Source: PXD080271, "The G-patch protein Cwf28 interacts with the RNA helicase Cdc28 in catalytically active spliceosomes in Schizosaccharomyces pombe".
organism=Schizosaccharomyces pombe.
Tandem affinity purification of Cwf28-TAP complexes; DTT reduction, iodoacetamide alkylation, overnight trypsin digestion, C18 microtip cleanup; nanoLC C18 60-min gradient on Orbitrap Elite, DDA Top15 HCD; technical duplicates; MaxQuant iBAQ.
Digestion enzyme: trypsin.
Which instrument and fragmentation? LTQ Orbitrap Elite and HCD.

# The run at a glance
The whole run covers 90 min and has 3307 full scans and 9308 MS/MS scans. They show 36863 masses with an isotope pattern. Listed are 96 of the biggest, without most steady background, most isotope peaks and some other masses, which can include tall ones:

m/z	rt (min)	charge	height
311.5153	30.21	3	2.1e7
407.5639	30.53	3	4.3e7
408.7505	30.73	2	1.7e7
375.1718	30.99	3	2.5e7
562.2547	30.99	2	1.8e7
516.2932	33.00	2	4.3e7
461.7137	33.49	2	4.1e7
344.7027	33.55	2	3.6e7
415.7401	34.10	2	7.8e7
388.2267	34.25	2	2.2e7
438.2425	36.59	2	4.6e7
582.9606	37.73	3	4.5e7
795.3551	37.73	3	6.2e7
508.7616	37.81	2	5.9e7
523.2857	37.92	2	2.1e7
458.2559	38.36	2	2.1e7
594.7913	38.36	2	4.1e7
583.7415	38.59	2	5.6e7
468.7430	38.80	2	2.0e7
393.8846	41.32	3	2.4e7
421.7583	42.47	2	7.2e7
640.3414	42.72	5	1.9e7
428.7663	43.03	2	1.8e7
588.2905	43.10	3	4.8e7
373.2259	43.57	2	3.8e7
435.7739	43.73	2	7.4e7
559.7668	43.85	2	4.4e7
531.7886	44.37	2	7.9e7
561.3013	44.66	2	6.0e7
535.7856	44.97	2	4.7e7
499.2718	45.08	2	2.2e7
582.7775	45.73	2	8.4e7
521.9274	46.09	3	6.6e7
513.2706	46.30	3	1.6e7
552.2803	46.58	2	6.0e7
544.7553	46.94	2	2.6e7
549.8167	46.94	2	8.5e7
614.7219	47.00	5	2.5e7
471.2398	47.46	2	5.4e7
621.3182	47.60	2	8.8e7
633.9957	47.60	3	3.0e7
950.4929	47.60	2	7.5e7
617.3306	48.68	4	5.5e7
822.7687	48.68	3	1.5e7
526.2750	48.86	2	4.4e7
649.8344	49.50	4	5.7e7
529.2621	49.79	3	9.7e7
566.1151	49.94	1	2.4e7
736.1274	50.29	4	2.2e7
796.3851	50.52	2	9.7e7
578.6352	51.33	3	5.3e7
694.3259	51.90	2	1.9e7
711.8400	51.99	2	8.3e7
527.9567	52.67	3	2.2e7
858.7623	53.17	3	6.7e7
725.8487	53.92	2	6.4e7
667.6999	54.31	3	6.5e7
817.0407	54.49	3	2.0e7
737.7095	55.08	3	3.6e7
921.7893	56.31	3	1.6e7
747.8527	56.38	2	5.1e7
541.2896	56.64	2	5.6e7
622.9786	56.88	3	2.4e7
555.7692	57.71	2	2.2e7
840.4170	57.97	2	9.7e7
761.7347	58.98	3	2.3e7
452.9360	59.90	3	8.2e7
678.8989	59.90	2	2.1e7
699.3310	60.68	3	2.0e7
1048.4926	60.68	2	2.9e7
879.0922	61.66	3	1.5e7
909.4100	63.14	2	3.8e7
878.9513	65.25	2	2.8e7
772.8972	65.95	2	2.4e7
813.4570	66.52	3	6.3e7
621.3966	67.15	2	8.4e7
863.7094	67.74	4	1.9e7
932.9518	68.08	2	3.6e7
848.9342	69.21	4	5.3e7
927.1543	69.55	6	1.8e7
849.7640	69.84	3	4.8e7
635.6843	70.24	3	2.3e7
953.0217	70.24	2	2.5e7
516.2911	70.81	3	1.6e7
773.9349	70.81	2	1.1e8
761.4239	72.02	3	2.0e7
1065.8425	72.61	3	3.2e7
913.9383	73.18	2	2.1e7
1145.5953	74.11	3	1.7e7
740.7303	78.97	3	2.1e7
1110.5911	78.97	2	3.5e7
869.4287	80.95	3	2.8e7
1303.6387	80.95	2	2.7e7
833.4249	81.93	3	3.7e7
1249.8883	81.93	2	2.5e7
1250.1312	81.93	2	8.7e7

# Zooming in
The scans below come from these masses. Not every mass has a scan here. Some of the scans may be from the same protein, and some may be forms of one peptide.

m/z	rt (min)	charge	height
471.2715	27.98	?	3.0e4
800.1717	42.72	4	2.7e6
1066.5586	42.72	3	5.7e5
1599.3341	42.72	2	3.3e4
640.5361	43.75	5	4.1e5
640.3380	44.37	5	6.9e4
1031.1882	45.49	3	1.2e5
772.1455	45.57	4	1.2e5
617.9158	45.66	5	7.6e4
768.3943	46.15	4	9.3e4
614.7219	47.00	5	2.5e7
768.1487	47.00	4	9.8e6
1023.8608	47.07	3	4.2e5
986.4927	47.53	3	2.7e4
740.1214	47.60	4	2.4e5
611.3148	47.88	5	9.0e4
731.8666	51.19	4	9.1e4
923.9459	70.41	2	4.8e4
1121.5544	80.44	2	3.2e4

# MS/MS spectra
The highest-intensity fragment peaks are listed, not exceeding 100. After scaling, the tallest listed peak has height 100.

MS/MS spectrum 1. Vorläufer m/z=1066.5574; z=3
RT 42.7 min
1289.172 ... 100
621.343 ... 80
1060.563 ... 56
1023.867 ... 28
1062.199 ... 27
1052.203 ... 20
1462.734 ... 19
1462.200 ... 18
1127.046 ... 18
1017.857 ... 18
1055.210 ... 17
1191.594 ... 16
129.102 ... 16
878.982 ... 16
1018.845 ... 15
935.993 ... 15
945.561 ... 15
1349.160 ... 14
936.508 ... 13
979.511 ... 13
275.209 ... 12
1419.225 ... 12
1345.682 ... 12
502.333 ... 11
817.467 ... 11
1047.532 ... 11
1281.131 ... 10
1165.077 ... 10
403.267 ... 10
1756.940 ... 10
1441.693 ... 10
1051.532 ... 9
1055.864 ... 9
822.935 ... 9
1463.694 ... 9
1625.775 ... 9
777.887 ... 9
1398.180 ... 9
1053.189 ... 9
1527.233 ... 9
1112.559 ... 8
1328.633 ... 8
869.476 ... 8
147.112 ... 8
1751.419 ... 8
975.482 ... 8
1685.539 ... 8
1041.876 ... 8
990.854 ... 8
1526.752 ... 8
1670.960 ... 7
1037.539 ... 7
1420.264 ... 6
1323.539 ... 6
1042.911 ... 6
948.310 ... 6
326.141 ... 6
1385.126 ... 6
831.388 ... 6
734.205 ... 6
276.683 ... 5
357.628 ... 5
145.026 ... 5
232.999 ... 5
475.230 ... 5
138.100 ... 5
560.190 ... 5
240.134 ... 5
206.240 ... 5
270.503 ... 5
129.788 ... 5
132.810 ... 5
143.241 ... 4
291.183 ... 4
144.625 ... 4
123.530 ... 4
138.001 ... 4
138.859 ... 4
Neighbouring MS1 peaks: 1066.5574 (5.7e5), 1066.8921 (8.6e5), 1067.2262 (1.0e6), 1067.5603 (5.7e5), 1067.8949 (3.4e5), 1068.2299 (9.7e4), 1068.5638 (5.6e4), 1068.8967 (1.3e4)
Peptide call: KTMFLPVKPLESNSALNSQNEHTEVQKK - 99%
Peak labels:
  129.102 y1-H2O
  147.112 y1
  275.209 y2
  403.267 y3
  502.333 y4
  621.343 b5
  777.887 y13²⁺
  817.467 b7
  869.476 y7
  878.982 b16²⁺
  935.993 b17²⁺
  945.561 b8
  979.511 b18²⁺
  1060.563 prec-H2O³⁺
  1112.559 y9
  1127.046 y20²⁺
  1165.077 b21²⁺
  1289.172 y23²⁺
  1345.682 y24²⁺
  1398.180 b25²⁺
  1419.225 y25²⁺
  1441.693 y12
  1462.200 b26²⁺
  1526.752 y27-NH3²⁺
  1756.940 b16

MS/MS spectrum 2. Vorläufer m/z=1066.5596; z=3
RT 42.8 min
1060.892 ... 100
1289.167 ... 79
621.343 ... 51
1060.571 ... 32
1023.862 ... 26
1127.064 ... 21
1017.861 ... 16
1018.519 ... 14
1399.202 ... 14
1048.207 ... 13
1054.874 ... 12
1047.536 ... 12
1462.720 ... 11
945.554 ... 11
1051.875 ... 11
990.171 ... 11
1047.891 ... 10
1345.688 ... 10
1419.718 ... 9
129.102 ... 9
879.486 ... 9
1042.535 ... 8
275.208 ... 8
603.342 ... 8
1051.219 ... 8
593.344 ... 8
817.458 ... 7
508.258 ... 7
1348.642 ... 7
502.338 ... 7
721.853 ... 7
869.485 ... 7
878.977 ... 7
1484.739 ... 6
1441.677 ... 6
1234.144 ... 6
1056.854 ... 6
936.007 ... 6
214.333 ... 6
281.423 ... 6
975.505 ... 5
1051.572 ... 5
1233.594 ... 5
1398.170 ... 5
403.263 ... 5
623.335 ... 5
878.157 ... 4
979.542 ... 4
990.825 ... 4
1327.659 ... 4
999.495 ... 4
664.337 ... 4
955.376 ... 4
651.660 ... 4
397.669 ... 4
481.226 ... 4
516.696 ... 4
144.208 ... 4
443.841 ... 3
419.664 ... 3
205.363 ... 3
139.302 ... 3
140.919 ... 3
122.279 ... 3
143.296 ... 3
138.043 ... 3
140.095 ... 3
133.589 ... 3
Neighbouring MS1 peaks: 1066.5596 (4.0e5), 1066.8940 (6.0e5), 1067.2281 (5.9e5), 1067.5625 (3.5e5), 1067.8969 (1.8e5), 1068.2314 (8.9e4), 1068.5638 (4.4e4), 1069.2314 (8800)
The same precursor as scan 1 and at about the same time. Recurring here: that scan's y2, y3, y4, y7, y12, y20²⁺, y23²⁺ and y24²⁺.
Peptide call: KTMFLPVKPLESNSALNSQNEHTEVQKK - 90%
Peak labels:
  129.102 y1-H2O
  275.208 y2
  403.263 y3
  502.338 y4
  508.258 b4
  593.344 a5
  603.342 b5-H2O
  621.343 b5
  664.337 y11²⁺
  817.458 b7
  869.485 y7
  878.977 b16²⁺
  879.486 b16²⁺ M+1
  936.007 b17²⁺
  945.554 b8
  979.542 b18²⁺
  990.171 y26³⁺
  1023.862 y27³⁺
  1060.571 prec-H2O³⁺
  1060.892 prec-NH3³⁺
  1127.064 y20²⁺
  1289.167 y23²⁺
  1327.659 y11
  1345.688 y24²⁺
  1441.677 y12
  1484.739 y26²⁺

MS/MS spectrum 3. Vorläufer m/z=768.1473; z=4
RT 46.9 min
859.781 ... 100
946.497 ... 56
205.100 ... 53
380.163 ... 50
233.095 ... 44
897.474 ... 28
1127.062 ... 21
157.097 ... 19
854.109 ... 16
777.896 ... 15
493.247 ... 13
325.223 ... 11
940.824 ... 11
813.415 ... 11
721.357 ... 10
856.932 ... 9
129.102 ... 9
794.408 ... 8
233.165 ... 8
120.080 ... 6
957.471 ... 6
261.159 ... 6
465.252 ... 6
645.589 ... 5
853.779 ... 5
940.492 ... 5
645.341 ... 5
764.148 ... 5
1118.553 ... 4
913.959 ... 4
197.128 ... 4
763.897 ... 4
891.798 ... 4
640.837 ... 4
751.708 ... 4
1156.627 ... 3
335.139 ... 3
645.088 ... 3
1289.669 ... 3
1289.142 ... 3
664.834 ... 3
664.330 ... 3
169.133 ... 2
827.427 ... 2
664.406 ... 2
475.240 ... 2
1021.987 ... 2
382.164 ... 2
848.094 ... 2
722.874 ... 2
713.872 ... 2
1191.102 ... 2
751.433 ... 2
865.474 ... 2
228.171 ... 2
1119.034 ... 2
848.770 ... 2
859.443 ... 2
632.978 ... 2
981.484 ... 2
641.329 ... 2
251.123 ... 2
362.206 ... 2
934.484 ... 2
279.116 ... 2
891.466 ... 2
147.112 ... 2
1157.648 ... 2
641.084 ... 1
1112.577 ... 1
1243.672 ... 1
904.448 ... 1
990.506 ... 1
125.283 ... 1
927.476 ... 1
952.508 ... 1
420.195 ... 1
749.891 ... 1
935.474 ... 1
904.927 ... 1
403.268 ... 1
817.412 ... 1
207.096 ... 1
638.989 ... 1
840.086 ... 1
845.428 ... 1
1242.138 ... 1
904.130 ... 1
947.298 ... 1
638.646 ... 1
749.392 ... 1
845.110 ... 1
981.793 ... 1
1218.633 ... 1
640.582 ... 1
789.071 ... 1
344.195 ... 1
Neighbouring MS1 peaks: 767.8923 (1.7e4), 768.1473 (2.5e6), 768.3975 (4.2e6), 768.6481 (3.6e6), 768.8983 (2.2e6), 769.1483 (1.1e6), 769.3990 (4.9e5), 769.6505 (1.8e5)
Against scan 1, this peptide measures about 128.09 Da lighter. The peaks in common include that scan's y1, y3, y9, y13²⁺ and y20²⁺. Moved by the same mass: scan 1's b5 to 493.247 (b4 here).
Peptide call: TMFLPVKPLESNSALNSQNEHTEVQKK - 99%
Peak labels:
  120.080 immonium F
  129.102 y1-H2O
  147.112 y1
  169.133 PV-CO internal
  197.128 PV internal
  205.100 a2
  228.171 VK internal
  233.095 b2
  233.165 FL-CO internal
  251.123 MF-CO internal
  261.159 FL internal
  279.116 MF internal
  325.223 PVK internal
  380.163 b3
  403.268 y3
  465.252 a4
  475.240 b4-H2O
  493.247 b4
  638.646 y17³⁺
  664.330 y11²⁺
  664.406 PVKPLE internal
  664.834 y11²⁺ M+1
  713.872 b13-H2O²⁺
  721.357 y12²⁺
  722.874 b13²⁺
  749.392 b14-H2O²⁺
  749.891 b14-NH3²⁺
  751.708 y20³⁺
  763.897 prec-NH3⁴⁺
  764.148 prec-NH3⁴⁺ M+1
  777.896 y13²⁺
  794.408 y21³⁺
  813.415 y14²⁺
  827.427 y22³⁺
  856.932 y15²⁺
  859.781 y23³⁺
  897.474 y24³⁺
  913.959 y16²⁺
  946.497 y25³⁺
  957.471 y17²⁺
  981.484 y8-NH3
  1021.987 y18²⁺
  1112.577 y9
  1118.553 y20-NH3²⁺
  1127.062 y20²⁺
  1156.627 b10
  1191.102 y21²⁺
  1243.672 b11
  1289.142 y23²⁺

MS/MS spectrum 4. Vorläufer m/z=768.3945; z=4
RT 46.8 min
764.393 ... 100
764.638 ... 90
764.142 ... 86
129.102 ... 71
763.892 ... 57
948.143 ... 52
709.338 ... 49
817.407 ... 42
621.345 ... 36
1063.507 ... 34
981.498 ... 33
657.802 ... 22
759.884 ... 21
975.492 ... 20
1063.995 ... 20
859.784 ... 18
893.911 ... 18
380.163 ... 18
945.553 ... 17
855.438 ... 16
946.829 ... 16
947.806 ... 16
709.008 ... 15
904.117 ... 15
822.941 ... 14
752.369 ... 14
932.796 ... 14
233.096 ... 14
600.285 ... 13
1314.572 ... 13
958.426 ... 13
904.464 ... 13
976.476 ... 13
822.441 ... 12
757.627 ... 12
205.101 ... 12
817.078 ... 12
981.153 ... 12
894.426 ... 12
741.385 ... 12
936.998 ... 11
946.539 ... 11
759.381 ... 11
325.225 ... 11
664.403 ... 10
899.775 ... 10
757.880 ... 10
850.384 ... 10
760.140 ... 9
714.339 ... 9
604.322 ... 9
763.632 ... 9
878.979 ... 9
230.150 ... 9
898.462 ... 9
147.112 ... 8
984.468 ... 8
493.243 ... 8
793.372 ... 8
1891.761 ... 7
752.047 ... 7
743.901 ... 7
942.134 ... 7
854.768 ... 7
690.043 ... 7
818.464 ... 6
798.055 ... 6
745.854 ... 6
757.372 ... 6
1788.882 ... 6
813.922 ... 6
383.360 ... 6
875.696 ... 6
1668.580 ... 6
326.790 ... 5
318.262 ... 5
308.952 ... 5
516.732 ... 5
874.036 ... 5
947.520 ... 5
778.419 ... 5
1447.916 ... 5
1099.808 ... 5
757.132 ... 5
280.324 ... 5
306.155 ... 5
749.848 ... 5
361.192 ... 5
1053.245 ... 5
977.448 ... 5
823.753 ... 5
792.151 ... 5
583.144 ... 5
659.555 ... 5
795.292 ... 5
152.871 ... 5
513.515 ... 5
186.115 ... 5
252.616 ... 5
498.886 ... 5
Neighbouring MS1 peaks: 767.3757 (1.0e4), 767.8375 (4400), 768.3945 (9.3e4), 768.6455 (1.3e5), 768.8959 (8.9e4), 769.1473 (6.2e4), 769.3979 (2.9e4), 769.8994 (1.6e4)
Relative to scan 1, the neutral mass is about 127.10 Da lighter. The peaks in common include scan 1's b5, b8, b16²⁺ and y1. Shifted by that mass, divided by the ion's charge: scan 1's y12 to 1314.572 (y11 here), y13²⁺ to 714.339 (y12²⁺ here), y20²⁺ to 1063.507 (y19²⁺ here).
Peptide call: KTMFLPVKPLESNSALN[Deamidated]SQNEHTEVQK - 95%
Peak labels:
  129.102 y1-H2O
  147.112 y1
  205.101 TM-CO internal
  230.150 b2
  233.096 TM internal
  325.225 PVK internal
  361.192 b3
  380.163 TMF internal
  493.243 TMFL internal
  600.285 y10²⁺
  604.322 y5
  621.345 b5
  657.802 y11²⁺
  664.403 PVKPLE internal
  709.338 y19³⁺
  714.339 y12²⁺
  741.385 y6
  749.848 y13²⁺
  752.047 y20³⁺
  763.892 prec-H2O⁴⁺
  764.142 prec-NH3⁴⁺
  764.393 prec-NH3⁴⁺ M+1
  764.638 prec-NH3⁴⁺ M+2
  778.419 b14-NH3²⁺
  793.372 y14²⁺
  813.922 b15-NH3²⁺
  817.407 y22³⁺
  822.441 b15²⁺
  822.941 b15²⁺ M+1
  850.384 y15²⁺
  878.979 b16²⁺
  893.911 y16²⁺
  899.775 b24³⁺
  904.117 y24³⁺
  932.796 b25³⁺
  945.553 b8
  947.806 y25³⁺
  958.426 y17²⁺
  975.492 b26³⁺
  981.498 y26³⁺
  984.468 y8
  1063.507 y19²⁺
  1314.572 y11

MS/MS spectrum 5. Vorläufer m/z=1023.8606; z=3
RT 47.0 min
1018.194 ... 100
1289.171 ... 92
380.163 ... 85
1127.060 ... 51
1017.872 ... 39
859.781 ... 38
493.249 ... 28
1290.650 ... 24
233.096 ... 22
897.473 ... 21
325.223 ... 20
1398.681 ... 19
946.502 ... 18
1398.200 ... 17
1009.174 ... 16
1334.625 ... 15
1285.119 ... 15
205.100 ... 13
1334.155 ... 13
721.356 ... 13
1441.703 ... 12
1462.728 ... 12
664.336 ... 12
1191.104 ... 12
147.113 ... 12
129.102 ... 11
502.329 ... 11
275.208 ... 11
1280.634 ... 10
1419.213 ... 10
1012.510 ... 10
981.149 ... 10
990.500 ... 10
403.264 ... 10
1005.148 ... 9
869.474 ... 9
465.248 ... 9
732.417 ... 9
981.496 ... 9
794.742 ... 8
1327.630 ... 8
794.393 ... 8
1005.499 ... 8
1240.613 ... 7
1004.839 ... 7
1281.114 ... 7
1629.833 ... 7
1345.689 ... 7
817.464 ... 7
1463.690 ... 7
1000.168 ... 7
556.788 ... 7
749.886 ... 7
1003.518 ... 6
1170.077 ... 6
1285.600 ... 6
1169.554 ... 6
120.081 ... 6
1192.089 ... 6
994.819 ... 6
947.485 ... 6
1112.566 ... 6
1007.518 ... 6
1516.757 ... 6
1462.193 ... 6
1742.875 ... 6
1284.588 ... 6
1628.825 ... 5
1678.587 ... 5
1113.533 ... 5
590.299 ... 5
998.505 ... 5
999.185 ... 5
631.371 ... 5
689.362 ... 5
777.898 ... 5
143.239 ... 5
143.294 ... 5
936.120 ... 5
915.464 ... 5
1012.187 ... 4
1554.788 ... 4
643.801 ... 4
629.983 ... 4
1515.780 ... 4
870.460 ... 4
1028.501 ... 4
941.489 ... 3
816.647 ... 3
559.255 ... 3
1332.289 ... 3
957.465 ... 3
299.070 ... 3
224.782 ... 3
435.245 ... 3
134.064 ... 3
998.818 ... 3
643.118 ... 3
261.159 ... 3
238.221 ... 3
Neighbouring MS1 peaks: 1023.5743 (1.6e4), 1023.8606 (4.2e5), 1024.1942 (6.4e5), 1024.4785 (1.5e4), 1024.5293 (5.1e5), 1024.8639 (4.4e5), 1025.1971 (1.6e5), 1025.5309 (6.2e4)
Same neutral mass as scan 3, at another charge and at about the same time. Shared peaks include scan 3's y9, y11²⁺, y12²⁺, y13²⁺, y17²⁺, y20²⁺, y21²⁺ and y25³⁺.
Peptide call: TMFLPVKPLESNSALNSQNEHTEVQKK - 99%
Peak labels:
  120.081 immonium F
  129.102 y1-H2O
  147.113 y1
  205.100 a2
  233.096 b2
  261.159 FL internal
  275.208 y2
  325.223 PVK internal
  380.163 b3
  403.264 y3
  435.245 y7²⁺
  493.249 b4
  502.329 y4
  556.788 y9²⁺
  590.299 b5
  631.371 y5
  664.336 y11²⁺
  689.362 b6
  721.356 y12²⁺
  732.417 y6
  749.886 b14-NH3²⁺
  777.898 y13²⁺
  817.464 b7
  869.474 y7
  897.473 b8-NH3
  915.464 b17²⁺
  946.502 y25³⁺
  957.465 y17²⁺
  981.496 y8-NH3
  1017.872 prec-H2O³⁺
  1018.194 prec-NH3³⁺
  1112.566 y9
  1127.060 y20²⁺
  1191.104 y21²⁺
  1240.613 y10
  1280.634 y23-NH3²⁺
  1289.171 y23²⁺
  1334.155 b24²⁺
  1345.689 y24²⁺
  1398.200 b25²⁺
  1441.703 y12
  1515.780 b14
  1554.788 y13

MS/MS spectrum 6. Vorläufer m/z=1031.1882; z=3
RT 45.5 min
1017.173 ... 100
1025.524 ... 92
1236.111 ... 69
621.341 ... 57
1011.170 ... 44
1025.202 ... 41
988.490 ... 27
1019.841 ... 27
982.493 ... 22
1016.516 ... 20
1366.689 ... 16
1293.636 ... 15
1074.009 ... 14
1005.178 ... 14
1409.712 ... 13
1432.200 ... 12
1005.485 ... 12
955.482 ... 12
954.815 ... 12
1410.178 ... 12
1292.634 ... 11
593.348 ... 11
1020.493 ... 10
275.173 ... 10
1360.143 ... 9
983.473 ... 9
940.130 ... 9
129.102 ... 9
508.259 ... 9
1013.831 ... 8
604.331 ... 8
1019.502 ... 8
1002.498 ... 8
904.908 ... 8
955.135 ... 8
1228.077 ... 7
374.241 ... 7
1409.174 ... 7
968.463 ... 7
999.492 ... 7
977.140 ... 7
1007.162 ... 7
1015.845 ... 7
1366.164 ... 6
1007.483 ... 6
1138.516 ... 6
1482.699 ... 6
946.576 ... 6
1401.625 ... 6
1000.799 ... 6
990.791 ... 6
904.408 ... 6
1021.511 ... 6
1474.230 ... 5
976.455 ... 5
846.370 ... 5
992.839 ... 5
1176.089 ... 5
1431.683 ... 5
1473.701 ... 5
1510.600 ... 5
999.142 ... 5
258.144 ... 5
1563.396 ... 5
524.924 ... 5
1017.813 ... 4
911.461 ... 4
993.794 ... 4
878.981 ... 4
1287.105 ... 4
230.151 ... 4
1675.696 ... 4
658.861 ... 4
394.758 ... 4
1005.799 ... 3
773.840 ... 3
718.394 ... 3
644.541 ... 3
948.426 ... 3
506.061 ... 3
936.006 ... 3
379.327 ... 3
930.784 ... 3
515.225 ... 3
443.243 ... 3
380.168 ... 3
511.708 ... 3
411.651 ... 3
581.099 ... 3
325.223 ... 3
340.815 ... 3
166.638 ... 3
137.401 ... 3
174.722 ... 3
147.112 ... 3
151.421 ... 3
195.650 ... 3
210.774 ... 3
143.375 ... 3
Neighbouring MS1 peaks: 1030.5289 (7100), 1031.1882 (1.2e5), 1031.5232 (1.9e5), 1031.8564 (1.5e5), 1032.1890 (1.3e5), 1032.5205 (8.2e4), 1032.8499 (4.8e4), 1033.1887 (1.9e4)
Relative to scan 4, this peptide measures about 20.99 Da heavier. Shared peaks include scan 4's b2, b5, b16²⁺, y1 and y5. Moved by the same mass, divided by the ion's charge: scan 4's y16²⁺ to 904.408, y19²⁺ to 1074.009, y26³⁺ to 988.490.
Peptide call: KTMFLPVKPLESNSALNSQNEHTEVQK with a sodium ion in place of a proton (+21.982 Da); the site is not settled - 90%
Peak labels:
  129.102 y1-H2O
  147.112 y1
  230.151 b2
  258.144 y2-NH3
  275.173 y2
  325.223 PVK internal
  374.241 y3
  508.259 b4
  593.348 a5
  604.331 y5
  621.341 b5
  718.394 b6
  878.981 b16²⁺
  904.408 y16²⁺
  904.908 y16²⁺ M+1
  936.006 b17²⁺
  988.490 y26³⁺
  1025.202 prec-H2O³⁺
  1025.524 prec-NH3³⁺
  1074.009 y19²⁺
  1176.089 b21²⁺
  1236.111 y22²⁺
  1292.634 y23²⁺
  1366.164 y24²⁺
  1409.174 b25²⁺
  1431.683 y25²⁺
  1473.701 y26-NH3²⁺

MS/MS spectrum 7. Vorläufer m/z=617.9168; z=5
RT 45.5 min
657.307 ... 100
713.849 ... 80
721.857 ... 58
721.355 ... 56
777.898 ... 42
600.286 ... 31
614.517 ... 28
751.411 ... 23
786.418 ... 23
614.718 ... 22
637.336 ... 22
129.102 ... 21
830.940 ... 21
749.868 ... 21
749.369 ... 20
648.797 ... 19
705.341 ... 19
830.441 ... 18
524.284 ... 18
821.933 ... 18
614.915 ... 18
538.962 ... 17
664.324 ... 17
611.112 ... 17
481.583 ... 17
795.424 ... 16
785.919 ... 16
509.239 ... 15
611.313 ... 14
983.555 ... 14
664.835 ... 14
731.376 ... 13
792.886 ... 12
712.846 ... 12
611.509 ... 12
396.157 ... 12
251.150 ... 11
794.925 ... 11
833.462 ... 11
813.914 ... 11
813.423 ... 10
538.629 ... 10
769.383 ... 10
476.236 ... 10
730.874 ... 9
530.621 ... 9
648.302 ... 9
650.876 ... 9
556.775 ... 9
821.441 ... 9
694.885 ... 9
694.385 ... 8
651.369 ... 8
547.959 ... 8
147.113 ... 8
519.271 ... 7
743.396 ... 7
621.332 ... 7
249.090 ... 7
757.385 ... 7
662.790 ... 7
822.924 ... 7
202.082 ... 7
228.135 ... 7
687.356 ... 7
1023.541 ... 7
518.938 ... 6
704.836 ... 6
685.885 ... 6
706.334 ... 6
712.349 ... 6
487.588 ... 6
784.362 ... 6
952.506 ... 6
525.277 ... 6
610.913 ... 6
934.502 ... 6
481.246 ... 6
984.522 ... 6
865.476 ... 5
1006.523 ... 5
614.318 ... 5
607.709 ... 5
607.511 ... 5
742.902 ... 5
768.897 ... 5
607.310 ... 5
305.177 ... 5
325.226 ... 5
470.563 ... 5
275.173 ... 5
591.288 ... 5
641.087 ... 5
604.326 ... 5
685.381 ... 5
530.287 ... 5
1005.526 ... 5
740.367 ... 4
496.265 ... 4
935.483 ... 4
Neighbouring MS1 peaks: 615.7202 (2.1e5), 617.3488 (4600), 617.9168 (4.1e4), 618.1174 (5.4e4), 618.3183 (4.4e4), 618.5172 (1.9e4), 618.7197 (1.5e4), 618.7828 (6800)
Against scan 6, the neutral mass is about 6.00 Da lighter. The peaks in common include that scan's y1, y2 and y5.
Peptide call: KTM[Oxidation]FLPVKPLESNSALNSQNEHTEVQK - 99%
Peak labels:
  129.102 y1-H2O
  147.113 y1
  202.082 SN internal
  228.135 LN internal
  249.090 TM[Oxidation] internal
  275.173 y2
  325.226 PVK internal
  396.157 TM[Oxidation]F internal
  476.236 y12³⁺
  509.239 TM[Oxidation]FL internal
  530.287 b14³⁺
  556.775 y9²⁺
  591.288 y10-H2O²⁺
  600.286 y10²⁺
  604.326 y5
  614.318 prec-H2O⁵⁺
  614.517 prec-NH3⁵⁺
  614.718 prec-NH3⁵⁺ M+1
  614.915 prec-NH3⁵⁺ M+2
  637.336 b5
  648.302 y11-H2O²⁺
  648.797 y11-NH3²⁺
  650.876 b11²⁺
  657.307 y11²⁺
  685.381 b12-H2O²⁺
  685.885 b12-NH3²⁺
  694.385 b12²⁺
  694.885 b12²⁺ M+1
  704.836 y12-H2O²⁺
  705.341 y12-NH3²⁺
  713.849 y12²⁺
  740.367 y13-H2O²⁺
  742.902 b13-NH3²⁺
  749.369 y13²⁺
  749.868 y13²⁺ M+1
  751.411 b13²⁺
  784.362 y14-NH3²⁺
  785.919 b14-H2O²⁺
  786.418 b14-NH3²⁺
  792.886 y14²⁺
  794.925 b14²⁺
  795.424 b14²⁺ M+1
  821.441 b15-H2O²⁺
  821.933 b15-NH3²⁺
  830.441 b15²⁺
  830.940 b15²⁺ M+1
  833.462 b7
  935.483 b17-NH3²⁺

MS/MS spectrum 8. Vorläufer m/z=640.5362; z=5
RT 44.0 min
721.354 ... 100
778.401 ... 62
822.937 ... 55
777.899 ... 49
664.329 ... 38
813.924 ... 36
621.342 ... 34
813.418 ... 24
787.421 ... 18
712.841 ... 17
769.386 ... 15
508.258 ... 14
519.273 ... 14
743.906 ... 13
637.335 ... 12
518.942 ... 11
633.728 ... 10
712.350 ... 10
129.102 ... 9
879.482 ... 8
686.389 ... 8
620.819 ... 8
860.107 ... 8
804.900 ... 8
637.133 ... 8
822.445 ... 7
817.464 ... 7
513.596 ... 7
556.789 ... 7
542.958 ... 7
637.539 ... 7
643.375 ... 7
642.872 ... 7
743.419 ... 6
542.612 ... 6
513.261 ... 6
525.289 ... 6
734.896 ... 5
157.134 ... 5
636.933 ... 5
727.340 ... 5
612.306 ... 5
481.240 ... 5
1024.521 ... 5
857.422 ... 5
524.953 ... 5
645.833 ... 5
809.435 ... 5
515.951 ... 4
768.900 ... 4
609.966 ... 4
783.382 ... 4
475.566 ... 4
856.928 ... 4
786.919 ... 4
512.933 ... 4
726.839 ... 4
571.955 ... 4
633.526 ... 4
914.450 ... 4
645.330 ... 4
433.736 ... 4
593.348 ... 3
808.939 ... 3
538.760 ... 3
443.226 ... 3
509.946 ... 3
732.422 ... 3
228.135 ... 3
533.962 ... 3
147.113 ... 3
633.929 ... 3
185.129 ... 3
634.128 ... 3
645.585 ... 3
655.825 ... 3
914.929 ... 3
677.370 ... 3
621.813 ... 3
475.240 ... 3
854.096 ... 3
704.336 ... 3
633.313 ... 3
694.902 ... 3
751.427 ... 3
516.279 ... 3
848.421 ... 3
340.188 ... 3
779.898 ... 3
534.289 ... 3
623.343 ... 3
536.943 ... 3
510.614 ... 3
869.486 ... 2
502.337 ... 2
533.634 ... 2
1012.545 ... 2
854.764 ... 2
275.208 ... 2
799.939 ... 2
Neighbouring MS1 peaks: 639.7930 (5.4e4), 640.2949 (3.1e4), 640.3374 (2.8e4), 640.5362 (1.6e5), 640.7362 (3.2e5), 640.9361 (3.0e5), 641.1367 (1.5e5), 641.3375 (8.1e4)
Relative to scan 2, the neutral mass is about 0.99 Da heavier. Shared peaks include that scan's b4, b5, b7, y2, y4, y7 and y11²⁺. Shifted by that mass, divided by the ion's charge: scan 2's b16²⁺ to 879.482.
Peptide call: KTMFLPVKPLESN[Deamidated]SALNSQNEHTEVQKK - 98%
Peak labels:
  129.102 y1-H2O
  147.113 y1
  157.134 AL-CO internal
  185.129 AL internal
  228.135 LN internal
  275.208 y2
  340.188 PLE internal
  443.226 y11³⁺
  481.240 y12³⁺
  502.337 y4
  508.258 b4
  518.942 y13³⁺
  519.273 y13³⁺ M+1
  525.289 b14³⁺
  542.612 y14³⁺
  556.789 y9²⁺
  593.348 a5
  609.966 y16³⁺
  612.306 y10-NH3²⁺
  620.819 y10²⁺
  621.342 b5
  636.933 prec-H2O⁵⁺
  637.133 prec-NH3⁵⁺
  637.335 prec-NH3⁵⁺ M+1
  637.539 prec-NH3⁵⁺ M+2
  642.872 b11²⁺
  643.375 b11²⁺ M+1
  655.825 y11-NH3²⁺
  664.329 y11²⁺
  686.389 b12²⁺
  712.350 y12-H2O²⁺
  712.841 y12-NH3²⁺
  721.354 y12²⁺
  732.422 y6
  734.896 b13-H2O²⁺
  743.906 b13²⁺
  768.900 y13-H2O²⁺
  769.386 y13-NH3²⁺
  777.899 y13²⁺
  778.401 y13²⁺ M+1
  787.421 b14²⁺
  804.900 y14-NH3²⁺
  813.418 y14²⁺
  813.924 b15-H2O²⁺
  817.464 b7
  822.937 b15²⁺
  848.421 y15-NH3²⁺
  856.928 y15²⁺
  857.422 y15²⁺ M+1
  860.107 y23³⁺
  869.486 y7
  879.482 b16²⁺
  914.450 y16²⁺

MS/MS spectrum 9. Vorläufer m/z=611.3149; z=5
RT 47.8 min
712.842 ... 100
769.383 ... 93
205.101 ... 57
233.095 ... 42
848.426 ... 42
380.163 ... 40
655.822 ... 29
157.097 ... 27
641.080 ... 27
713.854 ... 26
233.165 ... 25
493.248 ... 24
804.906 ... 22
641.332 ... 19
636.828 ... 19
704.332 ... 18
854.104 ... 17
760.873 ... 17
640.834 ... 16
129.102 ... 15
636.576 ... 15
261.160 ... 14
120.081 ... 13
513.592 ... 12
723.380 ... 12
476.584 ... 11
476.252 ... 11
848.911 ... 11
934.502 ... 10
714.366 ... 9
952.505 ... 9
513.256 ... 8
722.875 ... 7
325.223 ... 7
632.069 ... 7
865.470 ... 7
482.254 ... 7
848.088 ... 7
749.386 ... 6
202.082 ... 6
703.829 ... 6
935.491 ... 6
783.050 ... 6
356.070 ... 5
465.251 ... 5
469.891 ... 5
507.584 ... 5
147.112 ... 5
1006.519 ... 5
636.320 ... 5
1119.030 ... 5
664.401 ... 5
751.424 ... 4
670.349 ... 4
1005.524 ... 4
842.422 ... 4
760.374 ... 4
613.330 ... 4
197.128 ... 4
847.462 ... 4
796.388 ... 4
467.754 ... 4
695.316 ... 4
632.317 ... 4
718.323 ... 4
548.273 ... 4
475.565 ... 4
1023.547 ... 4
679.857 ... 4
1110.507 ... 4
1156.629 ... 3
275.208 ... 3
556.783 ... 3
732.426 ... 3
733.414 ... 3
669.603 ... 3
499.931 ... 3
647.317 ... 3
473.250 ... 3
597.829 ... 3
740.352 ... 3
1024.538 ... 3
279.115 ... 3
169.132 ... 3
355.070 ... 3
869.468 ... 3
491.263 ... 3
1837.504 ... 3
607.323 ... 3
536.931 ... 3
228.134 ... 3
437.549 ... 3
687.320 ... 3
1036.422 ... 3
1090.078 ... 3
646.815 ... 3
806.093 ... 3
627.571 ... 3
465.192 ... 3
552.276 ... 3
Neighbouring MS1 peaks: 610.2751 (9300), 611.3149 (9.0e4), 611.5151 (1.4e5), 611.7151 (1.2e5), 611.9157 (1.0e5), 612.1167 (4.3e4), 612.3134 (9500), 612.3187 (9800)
Against scan 5, the neutral mass is about 17.02 Da lighter. Shared peaks include that scan's b2, b3, b4, y1, y2 and y6. Shifted by that mass, divided by the ion's charge: that scan's y9²⁺ to 548.273, y11²⁺ to 655.822, y12²⁺ to 712.842, y13²⁺ to 769.383.
Peptide call: TMFLPVKPLESNSALNSQN[Ammonia-loss]EHTEVQKK - 50% / TMFLPVKPLESNSALNSQ[Ammonia-loss]NEHTEVQKK - 15%
Peak labels, assuming the first:
  120.081 immonium F
  129.102 y1-H2O
  147.112 y1
  169.132 PV-CO internal
  197.128 PV internal
  202.082 SN internal
  205.101 a2
  228.134 LN internal
  233.095 b2
  233.165 FL-CO internal
  261.160 FL internal
  275.208 y2
  279.115 MF internal
  325.223 PVK internal
  380.163 b3
  437.549 y11³⁺
  465.251 a4
  475.565 y12³⁺
  493.248 b4
  513.256 y13³⁺
  513.592 y13³⁺ M+1
  536.931 y14³⁺
  548.273 y9²⁺
  613.330 b11-H2O²⁺
  646.815 y11-H2O²⁺
  647.317 y11-NH3²⁺
  655.822 y11²⁺
  664.401 PVKPLE internal
  670.349 b12-H2O²⁺
  703.829 y12-H2O²⁺
  704.332 y12-NH3²⁺
  712.842 y12²⁺
  714.366 b13-NH3²⁺
  722.875 b13²⁺
  723.380 b13²⁺ M+1
  732.426 y6
  749.386 b14-H2O²⁺
  760.374 y13-H2O²⁺
  760.873 y13-NH3²⁺
  769.383 y13²⁺
  796.388 y14-NH3²⁺
  804.906 y14²⁺
  848.426 y15²⁺
  854.104 y23³⁺
  1156.629 b10

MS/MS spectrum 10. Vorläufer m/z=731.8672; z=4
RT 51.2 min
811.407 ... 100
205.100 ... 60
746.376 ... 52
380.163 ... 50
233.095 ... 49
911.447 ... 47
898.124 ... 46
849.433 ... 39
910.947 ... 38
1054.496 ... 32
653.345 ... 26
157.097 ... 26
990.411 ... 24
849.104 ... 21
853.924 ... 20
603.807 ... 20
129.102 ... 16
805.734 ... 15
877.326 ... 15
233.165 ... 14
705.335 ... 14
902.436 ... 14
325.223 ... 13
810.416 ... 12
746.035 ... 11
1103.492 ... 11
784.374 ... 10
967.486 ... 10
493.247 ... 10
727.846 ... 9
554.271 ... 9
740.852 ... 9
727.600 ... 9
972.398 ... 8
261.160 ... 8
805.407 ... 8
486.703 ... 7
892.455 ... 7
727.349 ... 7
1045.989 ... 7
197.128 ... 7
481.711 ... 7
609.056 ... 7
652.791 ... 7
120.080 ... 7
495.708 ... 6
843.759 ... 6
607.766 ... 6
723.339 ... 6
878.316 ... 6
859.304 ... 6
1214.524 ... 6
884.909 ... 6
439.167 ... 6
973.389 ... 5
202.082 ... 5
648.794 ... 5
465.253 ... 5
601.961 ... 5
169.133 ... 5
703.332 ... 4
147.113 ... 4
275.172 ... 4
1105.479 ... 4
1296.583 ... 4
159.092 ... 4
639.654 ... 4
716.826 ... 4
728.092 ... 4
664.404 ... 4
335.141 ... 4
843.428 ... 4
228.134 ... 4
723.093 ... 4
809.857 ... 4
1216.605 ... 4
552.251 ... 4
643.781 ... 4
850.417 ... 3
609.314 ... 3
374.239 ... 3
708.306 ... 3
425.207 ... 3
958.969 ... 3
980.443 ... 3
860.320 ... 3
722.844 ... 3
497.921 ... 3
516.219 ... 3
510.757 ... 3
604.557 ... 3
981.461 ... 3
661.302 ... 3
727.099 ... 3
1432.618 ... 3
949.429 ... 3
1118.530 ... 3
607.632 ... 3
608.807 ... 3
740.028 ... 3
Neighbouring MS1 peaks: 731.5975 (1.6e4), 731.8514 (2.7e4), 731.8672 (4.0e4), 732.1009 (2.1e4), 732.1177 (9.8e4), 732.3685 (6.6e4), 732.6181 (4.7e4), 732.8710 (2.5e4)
Peptide call: TMFLPVKPLESNSALNSQN[Ammonia-loss]EHTEVQK - 30% / TMFLPVKPLESNSALN[Ammonia-loss]SQNEHTEVQK - 25% / TMFLPVKPLESNSALNSQ[Ammonia-loss]NEHTEVQK - 15%
Peak labels, assuming the first:
  120.080 immonium F
  129.102 y1-H2O
  147.113 y1
  169.133 PV-CO internal
  197.128 PV internal
  202.082 SN internal
  205.100 a2
  228.134 LN internal
  233.095 b2
  233.165 FL-CO internal
  261.160 FL internal
  275.172 y2
  325.223 PVK internal
  374.239 y3
  380.163 b3
  465.253 a4
  493.247 b4
  648.794 y11²⁺
  664.404 PVKPLE internal
  703.332 y19³⁺
  705.335 y12²⁺
  740.852 y13²⁺
  746.035 y20³⁺
  784.374 y14²⁺
  811.407 y22³⁺
  849.104 y23³⁺
  849.433 y23³⁺ M+1
  884.909 y16²⁺
  898.124 y24³⁺
  949.429 y17²⁺
  1045.989 y19-NH3²⁺
  1054.496 y19²⁺
  1216.605 y22²⁺
  1296.583 y11

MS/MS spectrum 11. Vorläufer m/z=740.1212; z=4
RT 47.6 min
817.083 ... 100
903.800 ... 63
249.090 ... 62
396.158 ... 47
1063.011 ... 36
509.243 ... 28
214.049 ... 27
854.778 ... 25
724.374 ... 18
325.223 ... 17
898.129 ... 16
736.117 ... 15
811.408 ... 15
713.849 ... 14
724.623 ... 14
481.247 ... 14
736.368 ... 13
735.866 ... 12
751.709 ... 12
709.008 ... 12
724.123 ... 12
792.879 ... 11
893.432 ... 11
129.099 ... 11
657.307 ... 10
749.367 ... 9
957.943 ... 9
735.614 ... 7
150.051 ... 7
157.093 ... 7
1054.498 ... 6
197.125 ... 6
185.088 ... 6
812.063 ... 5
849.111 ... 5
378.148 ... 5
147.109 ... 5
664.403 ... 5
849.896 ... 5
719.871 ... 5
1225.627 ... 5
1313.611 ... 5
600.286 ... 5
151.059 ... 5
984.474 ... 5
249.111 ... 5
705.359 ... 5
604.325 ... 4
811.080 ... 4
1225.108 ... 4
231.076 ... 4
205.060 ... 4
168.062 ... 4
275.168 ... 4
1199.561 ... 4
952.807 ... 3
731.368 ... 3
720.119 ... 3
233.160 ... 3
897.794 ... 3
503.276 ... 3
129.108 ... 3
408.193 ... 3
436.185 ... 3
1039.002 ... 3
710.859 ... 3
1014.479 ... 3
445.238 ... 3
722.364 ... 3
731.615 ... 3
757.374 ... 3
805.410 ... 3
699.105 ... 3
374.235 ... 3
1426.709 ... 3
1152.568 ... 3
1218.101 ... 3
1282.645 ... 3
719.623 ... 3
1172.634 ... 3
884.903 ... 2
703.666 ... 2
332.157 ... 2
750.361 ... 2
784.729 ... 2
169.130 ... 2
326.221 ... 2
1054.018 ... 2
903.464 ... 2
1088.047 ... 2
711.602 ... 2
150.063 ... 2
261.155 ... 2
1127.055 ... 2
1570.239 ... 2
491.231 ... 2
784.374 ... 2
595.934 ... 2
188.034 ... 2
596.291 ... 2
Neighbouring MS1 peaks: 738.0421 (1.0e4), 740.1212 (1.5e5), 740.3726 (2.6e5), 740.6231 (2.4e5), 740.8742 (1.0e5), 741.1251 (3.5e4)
Against scan 7, this peptide measures about 128.09 Da lighter. Recurring here: that scan's y2, y5, y10²⁺, y11²⁺, y12²⁺, y13²⁺ and y14²⁺. Moved by the same mass: scan 7's b5 to 509.243 (b4 here), b7 to 705.359 (b6 here).
Peptide call: TM[Oxidation]FLPVKPLESNSALNSQNEHTEVQK - 99%
Peak labels:
  231.076 b2-H2O
  249.090 b2
  275.168 y2
  325.223 PVK internal
  374.235 y3
  378.148 b3-H2O
  396.158 b3
  408.193 M[Oxidation]FL internal
  481.247 a4
  491.231 b4-H2O
  503.276 y4
  509.243 b4
  600.286 y10²⁺
  604.325 y5
  657.307 y11²⁺
  664.403 PVKPLE internal
  705.359 b6
  709.008 y19³⁺
  713.849 y12²⁺
  722.364 b13-NH3²⁺
  724.123 prec-CH4SO⁴⁺
  724.374 prec-CH4SO⁴⁺ M+1
  724.623 prec-CH4SO⁴⁺ M+2
  735.614 prec-H2O⁴⁺
  735.866 prec-NH3⁴⁺
  736.117 prec-NH3⁴⁺ M+1
  736.368 prec-NH3⁴⁺ M+2
  749.367 y13²⁺
  751.709 y20³⁺
  784.374 y14-NH3²⁺
  784.729 y21³⁺
  792.879 y14²⁺
  817.083 y22³⁺
  849.896 y15²⁺
  854.778 y23³⁺
  884.903 y16-NH3²⁺
  893.432 y16²⁺
  903.800 y24³⁺
  952.807 y25³⁺
  957.943 y17²⁺
  984.474 y8
  1014.479 y18²⁺
  1054.018 y19-H2O²⁺
  1054.498 y19-NH3²⁺
  1063.011 y19²⁺
  1127.055 y20²⁺
  1172.634 b10
  1199.561 y10
  1225.108 y22²⁺
  1313.611 y11
  1426.709 y12

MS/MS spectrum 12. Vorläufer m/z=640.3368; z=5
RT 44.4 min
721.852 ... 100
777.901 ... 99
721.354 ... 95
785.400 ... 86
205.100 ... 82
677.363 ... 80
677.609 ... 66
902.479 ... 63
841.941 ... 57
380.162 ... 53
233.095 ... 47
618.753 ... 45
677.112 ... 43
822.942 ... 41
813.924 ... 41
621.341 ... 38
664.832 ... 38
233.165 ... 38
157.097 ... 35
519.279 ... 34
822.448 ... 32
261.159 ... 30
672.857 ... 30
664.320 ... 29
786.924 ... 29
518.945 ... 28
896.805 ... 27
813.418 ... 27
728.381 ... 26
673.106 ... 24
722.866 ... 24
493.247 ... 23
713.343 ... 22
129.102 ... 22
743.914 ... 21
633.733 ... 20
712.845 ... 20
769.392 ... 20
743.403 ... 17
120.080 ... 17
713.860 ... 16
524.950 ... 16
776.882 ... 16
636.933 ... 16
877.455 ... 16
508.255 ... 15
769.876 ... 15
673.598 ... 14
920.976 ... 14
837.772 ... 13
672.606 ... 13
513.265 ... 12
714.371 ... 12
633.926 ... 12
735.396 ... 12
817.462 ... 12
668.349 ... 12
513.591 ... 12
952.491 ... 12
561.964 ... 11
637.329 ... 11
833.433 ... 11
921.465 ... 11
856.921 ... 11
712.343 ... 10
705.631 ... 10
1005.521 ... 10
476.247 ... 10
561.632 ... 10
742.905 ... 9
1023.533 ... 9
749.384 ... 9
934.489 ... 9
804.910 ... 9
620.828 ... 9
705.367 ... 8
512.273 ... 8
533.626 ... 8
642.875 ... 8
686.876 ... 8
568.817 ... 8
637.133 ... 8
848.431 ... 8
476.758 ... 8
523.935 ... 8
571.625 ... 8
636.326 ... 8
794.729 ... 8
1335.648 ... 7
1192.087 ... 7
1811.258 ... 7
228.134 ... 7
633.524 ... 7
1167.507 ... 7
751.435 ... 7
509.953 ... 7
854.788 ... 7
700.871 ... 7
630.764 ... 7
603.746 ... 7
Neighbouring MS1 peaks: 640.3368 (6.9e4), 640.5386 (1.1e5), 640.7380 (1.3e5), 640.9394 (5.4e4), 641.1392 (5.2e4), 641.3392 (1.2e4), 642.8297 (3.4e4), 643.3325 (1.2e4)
The same neutral mass as scan 1, at another charge, but 2 min later. Recurring here: that scan's b5, b7 and y13²⁺.
Peptide call: KTMFLPVKPLESNSALNSQNEHTEVQKK - 90%
Peak labels:
  120.080 immonium F
  129.102 y1-H2O
  380.162 TMF internal
  493.247 TMFL internal
  508.255 b4
  524.950 b14³⁺
  571.625 y15³⁺
  620.828 y10²⁺
  621.341 b5
  636.933 prec-NH3⁵⁺
  637.133 prec-NH3⁵⁺ M+1
  637.329 prec-NH3⁵⁺ M+2
  642.875 b11²⁺
  712.343 y12-H2O²⁺
  712.845 y12-NH3²⁺
  713.343 y12-NH3²⁺ M+1
  721.354 y12²⁺
  721.852 y12²⁺ M+1
  743.403 b13²⁺
  769.392 y13-NH3²⁺
  777.901 y13²⁺
  786.924 b14²⁺
  804.910 y14-NH3²⁺
  813.418 y14²⁺
  813.924 b15-NH3²⁺
  817.462 b7
  822.448 b15²⁺
  848.431 y15-NH3²⁺
  856.921 y15²⁺

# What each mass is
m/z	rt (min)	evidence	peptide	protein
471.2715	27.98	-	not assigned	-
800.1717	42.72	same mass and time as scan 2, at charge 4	KTMFLPVKPLESNSALNSQNEHTEVQKK	cwf28
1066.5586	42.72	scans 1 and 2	KTMFLPVKPLESNSALNSQNEHTEVQKK	cwf28
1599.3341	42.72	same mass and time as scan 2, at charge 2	KTMFLPVKPLESNSALNSQNEHTEVQKK	cwf28
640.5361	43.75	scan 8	KTMFLPVKPLESN[Deamidated]SALNSQNEHTEVQKK	cwf28
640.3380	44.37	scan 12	KTMFLPVKPLESNSALNSQNEHTEVQKK	cwf28
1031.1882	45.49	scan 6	KTMFLPVKPLESNSALNSQNEHTEVQK with a sodium ion in place of a proton (+21.982 Da) (unlocalised)	cwf28
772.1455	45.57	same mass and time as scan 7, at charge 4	KTM[Oxidation]FLPVKPLESNSALNSQNEHTEVQK	cwf28
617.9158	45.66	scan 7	KTM[Oxidation]FLPVKPLESNSALNSQNEHTEVQK	cwf28
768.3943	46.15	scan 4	KTMFLPVKPLESNSALN[Deamidated]SQNEHTEVQK	cwf28
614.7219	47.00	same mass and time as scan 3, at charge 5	TMFLPVKPLESNSALNSQNEHTEVQKK	cwf28
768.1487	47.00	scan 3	TMFLPVKPLESNSALNSQNEHTEVQKK	cwf28
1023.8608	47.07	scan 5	TMFLPVKPLESNSALNSQNEHTEVQKK	cwf28
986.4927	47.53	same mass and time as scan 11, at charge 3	TM[Oxidation]FLPVKPLESNSALNSQNEHTEVQK	cwf28
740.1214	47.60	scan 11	TM[Oxidation]FLPVKPLESNSALNSQNEHTEVQK	cwf28
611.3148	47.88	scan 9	TMFLPVKPLESNSALNSQN[Ammonia-loss]EHTEVQKK (uncertain)	cwf28, if the peptide is right
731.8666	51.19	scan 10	TMFLPVKPLESNSALNSQN[Ammonia-loss]EHTEVQK (only a guess)	cwf28, if the peptide is right
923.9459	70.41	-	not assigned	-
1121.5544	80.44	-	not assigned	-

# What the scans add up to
- Scans 1, 2, 3, 4, 5, 6, 7, 8, 11 and 12: 4 peptides of Pre-mRNA-splicing factor cwf28 (cwf28, O43031). These scans cover residues 247-274 of its 381 residues. Scans 9 and 10 may belong here too.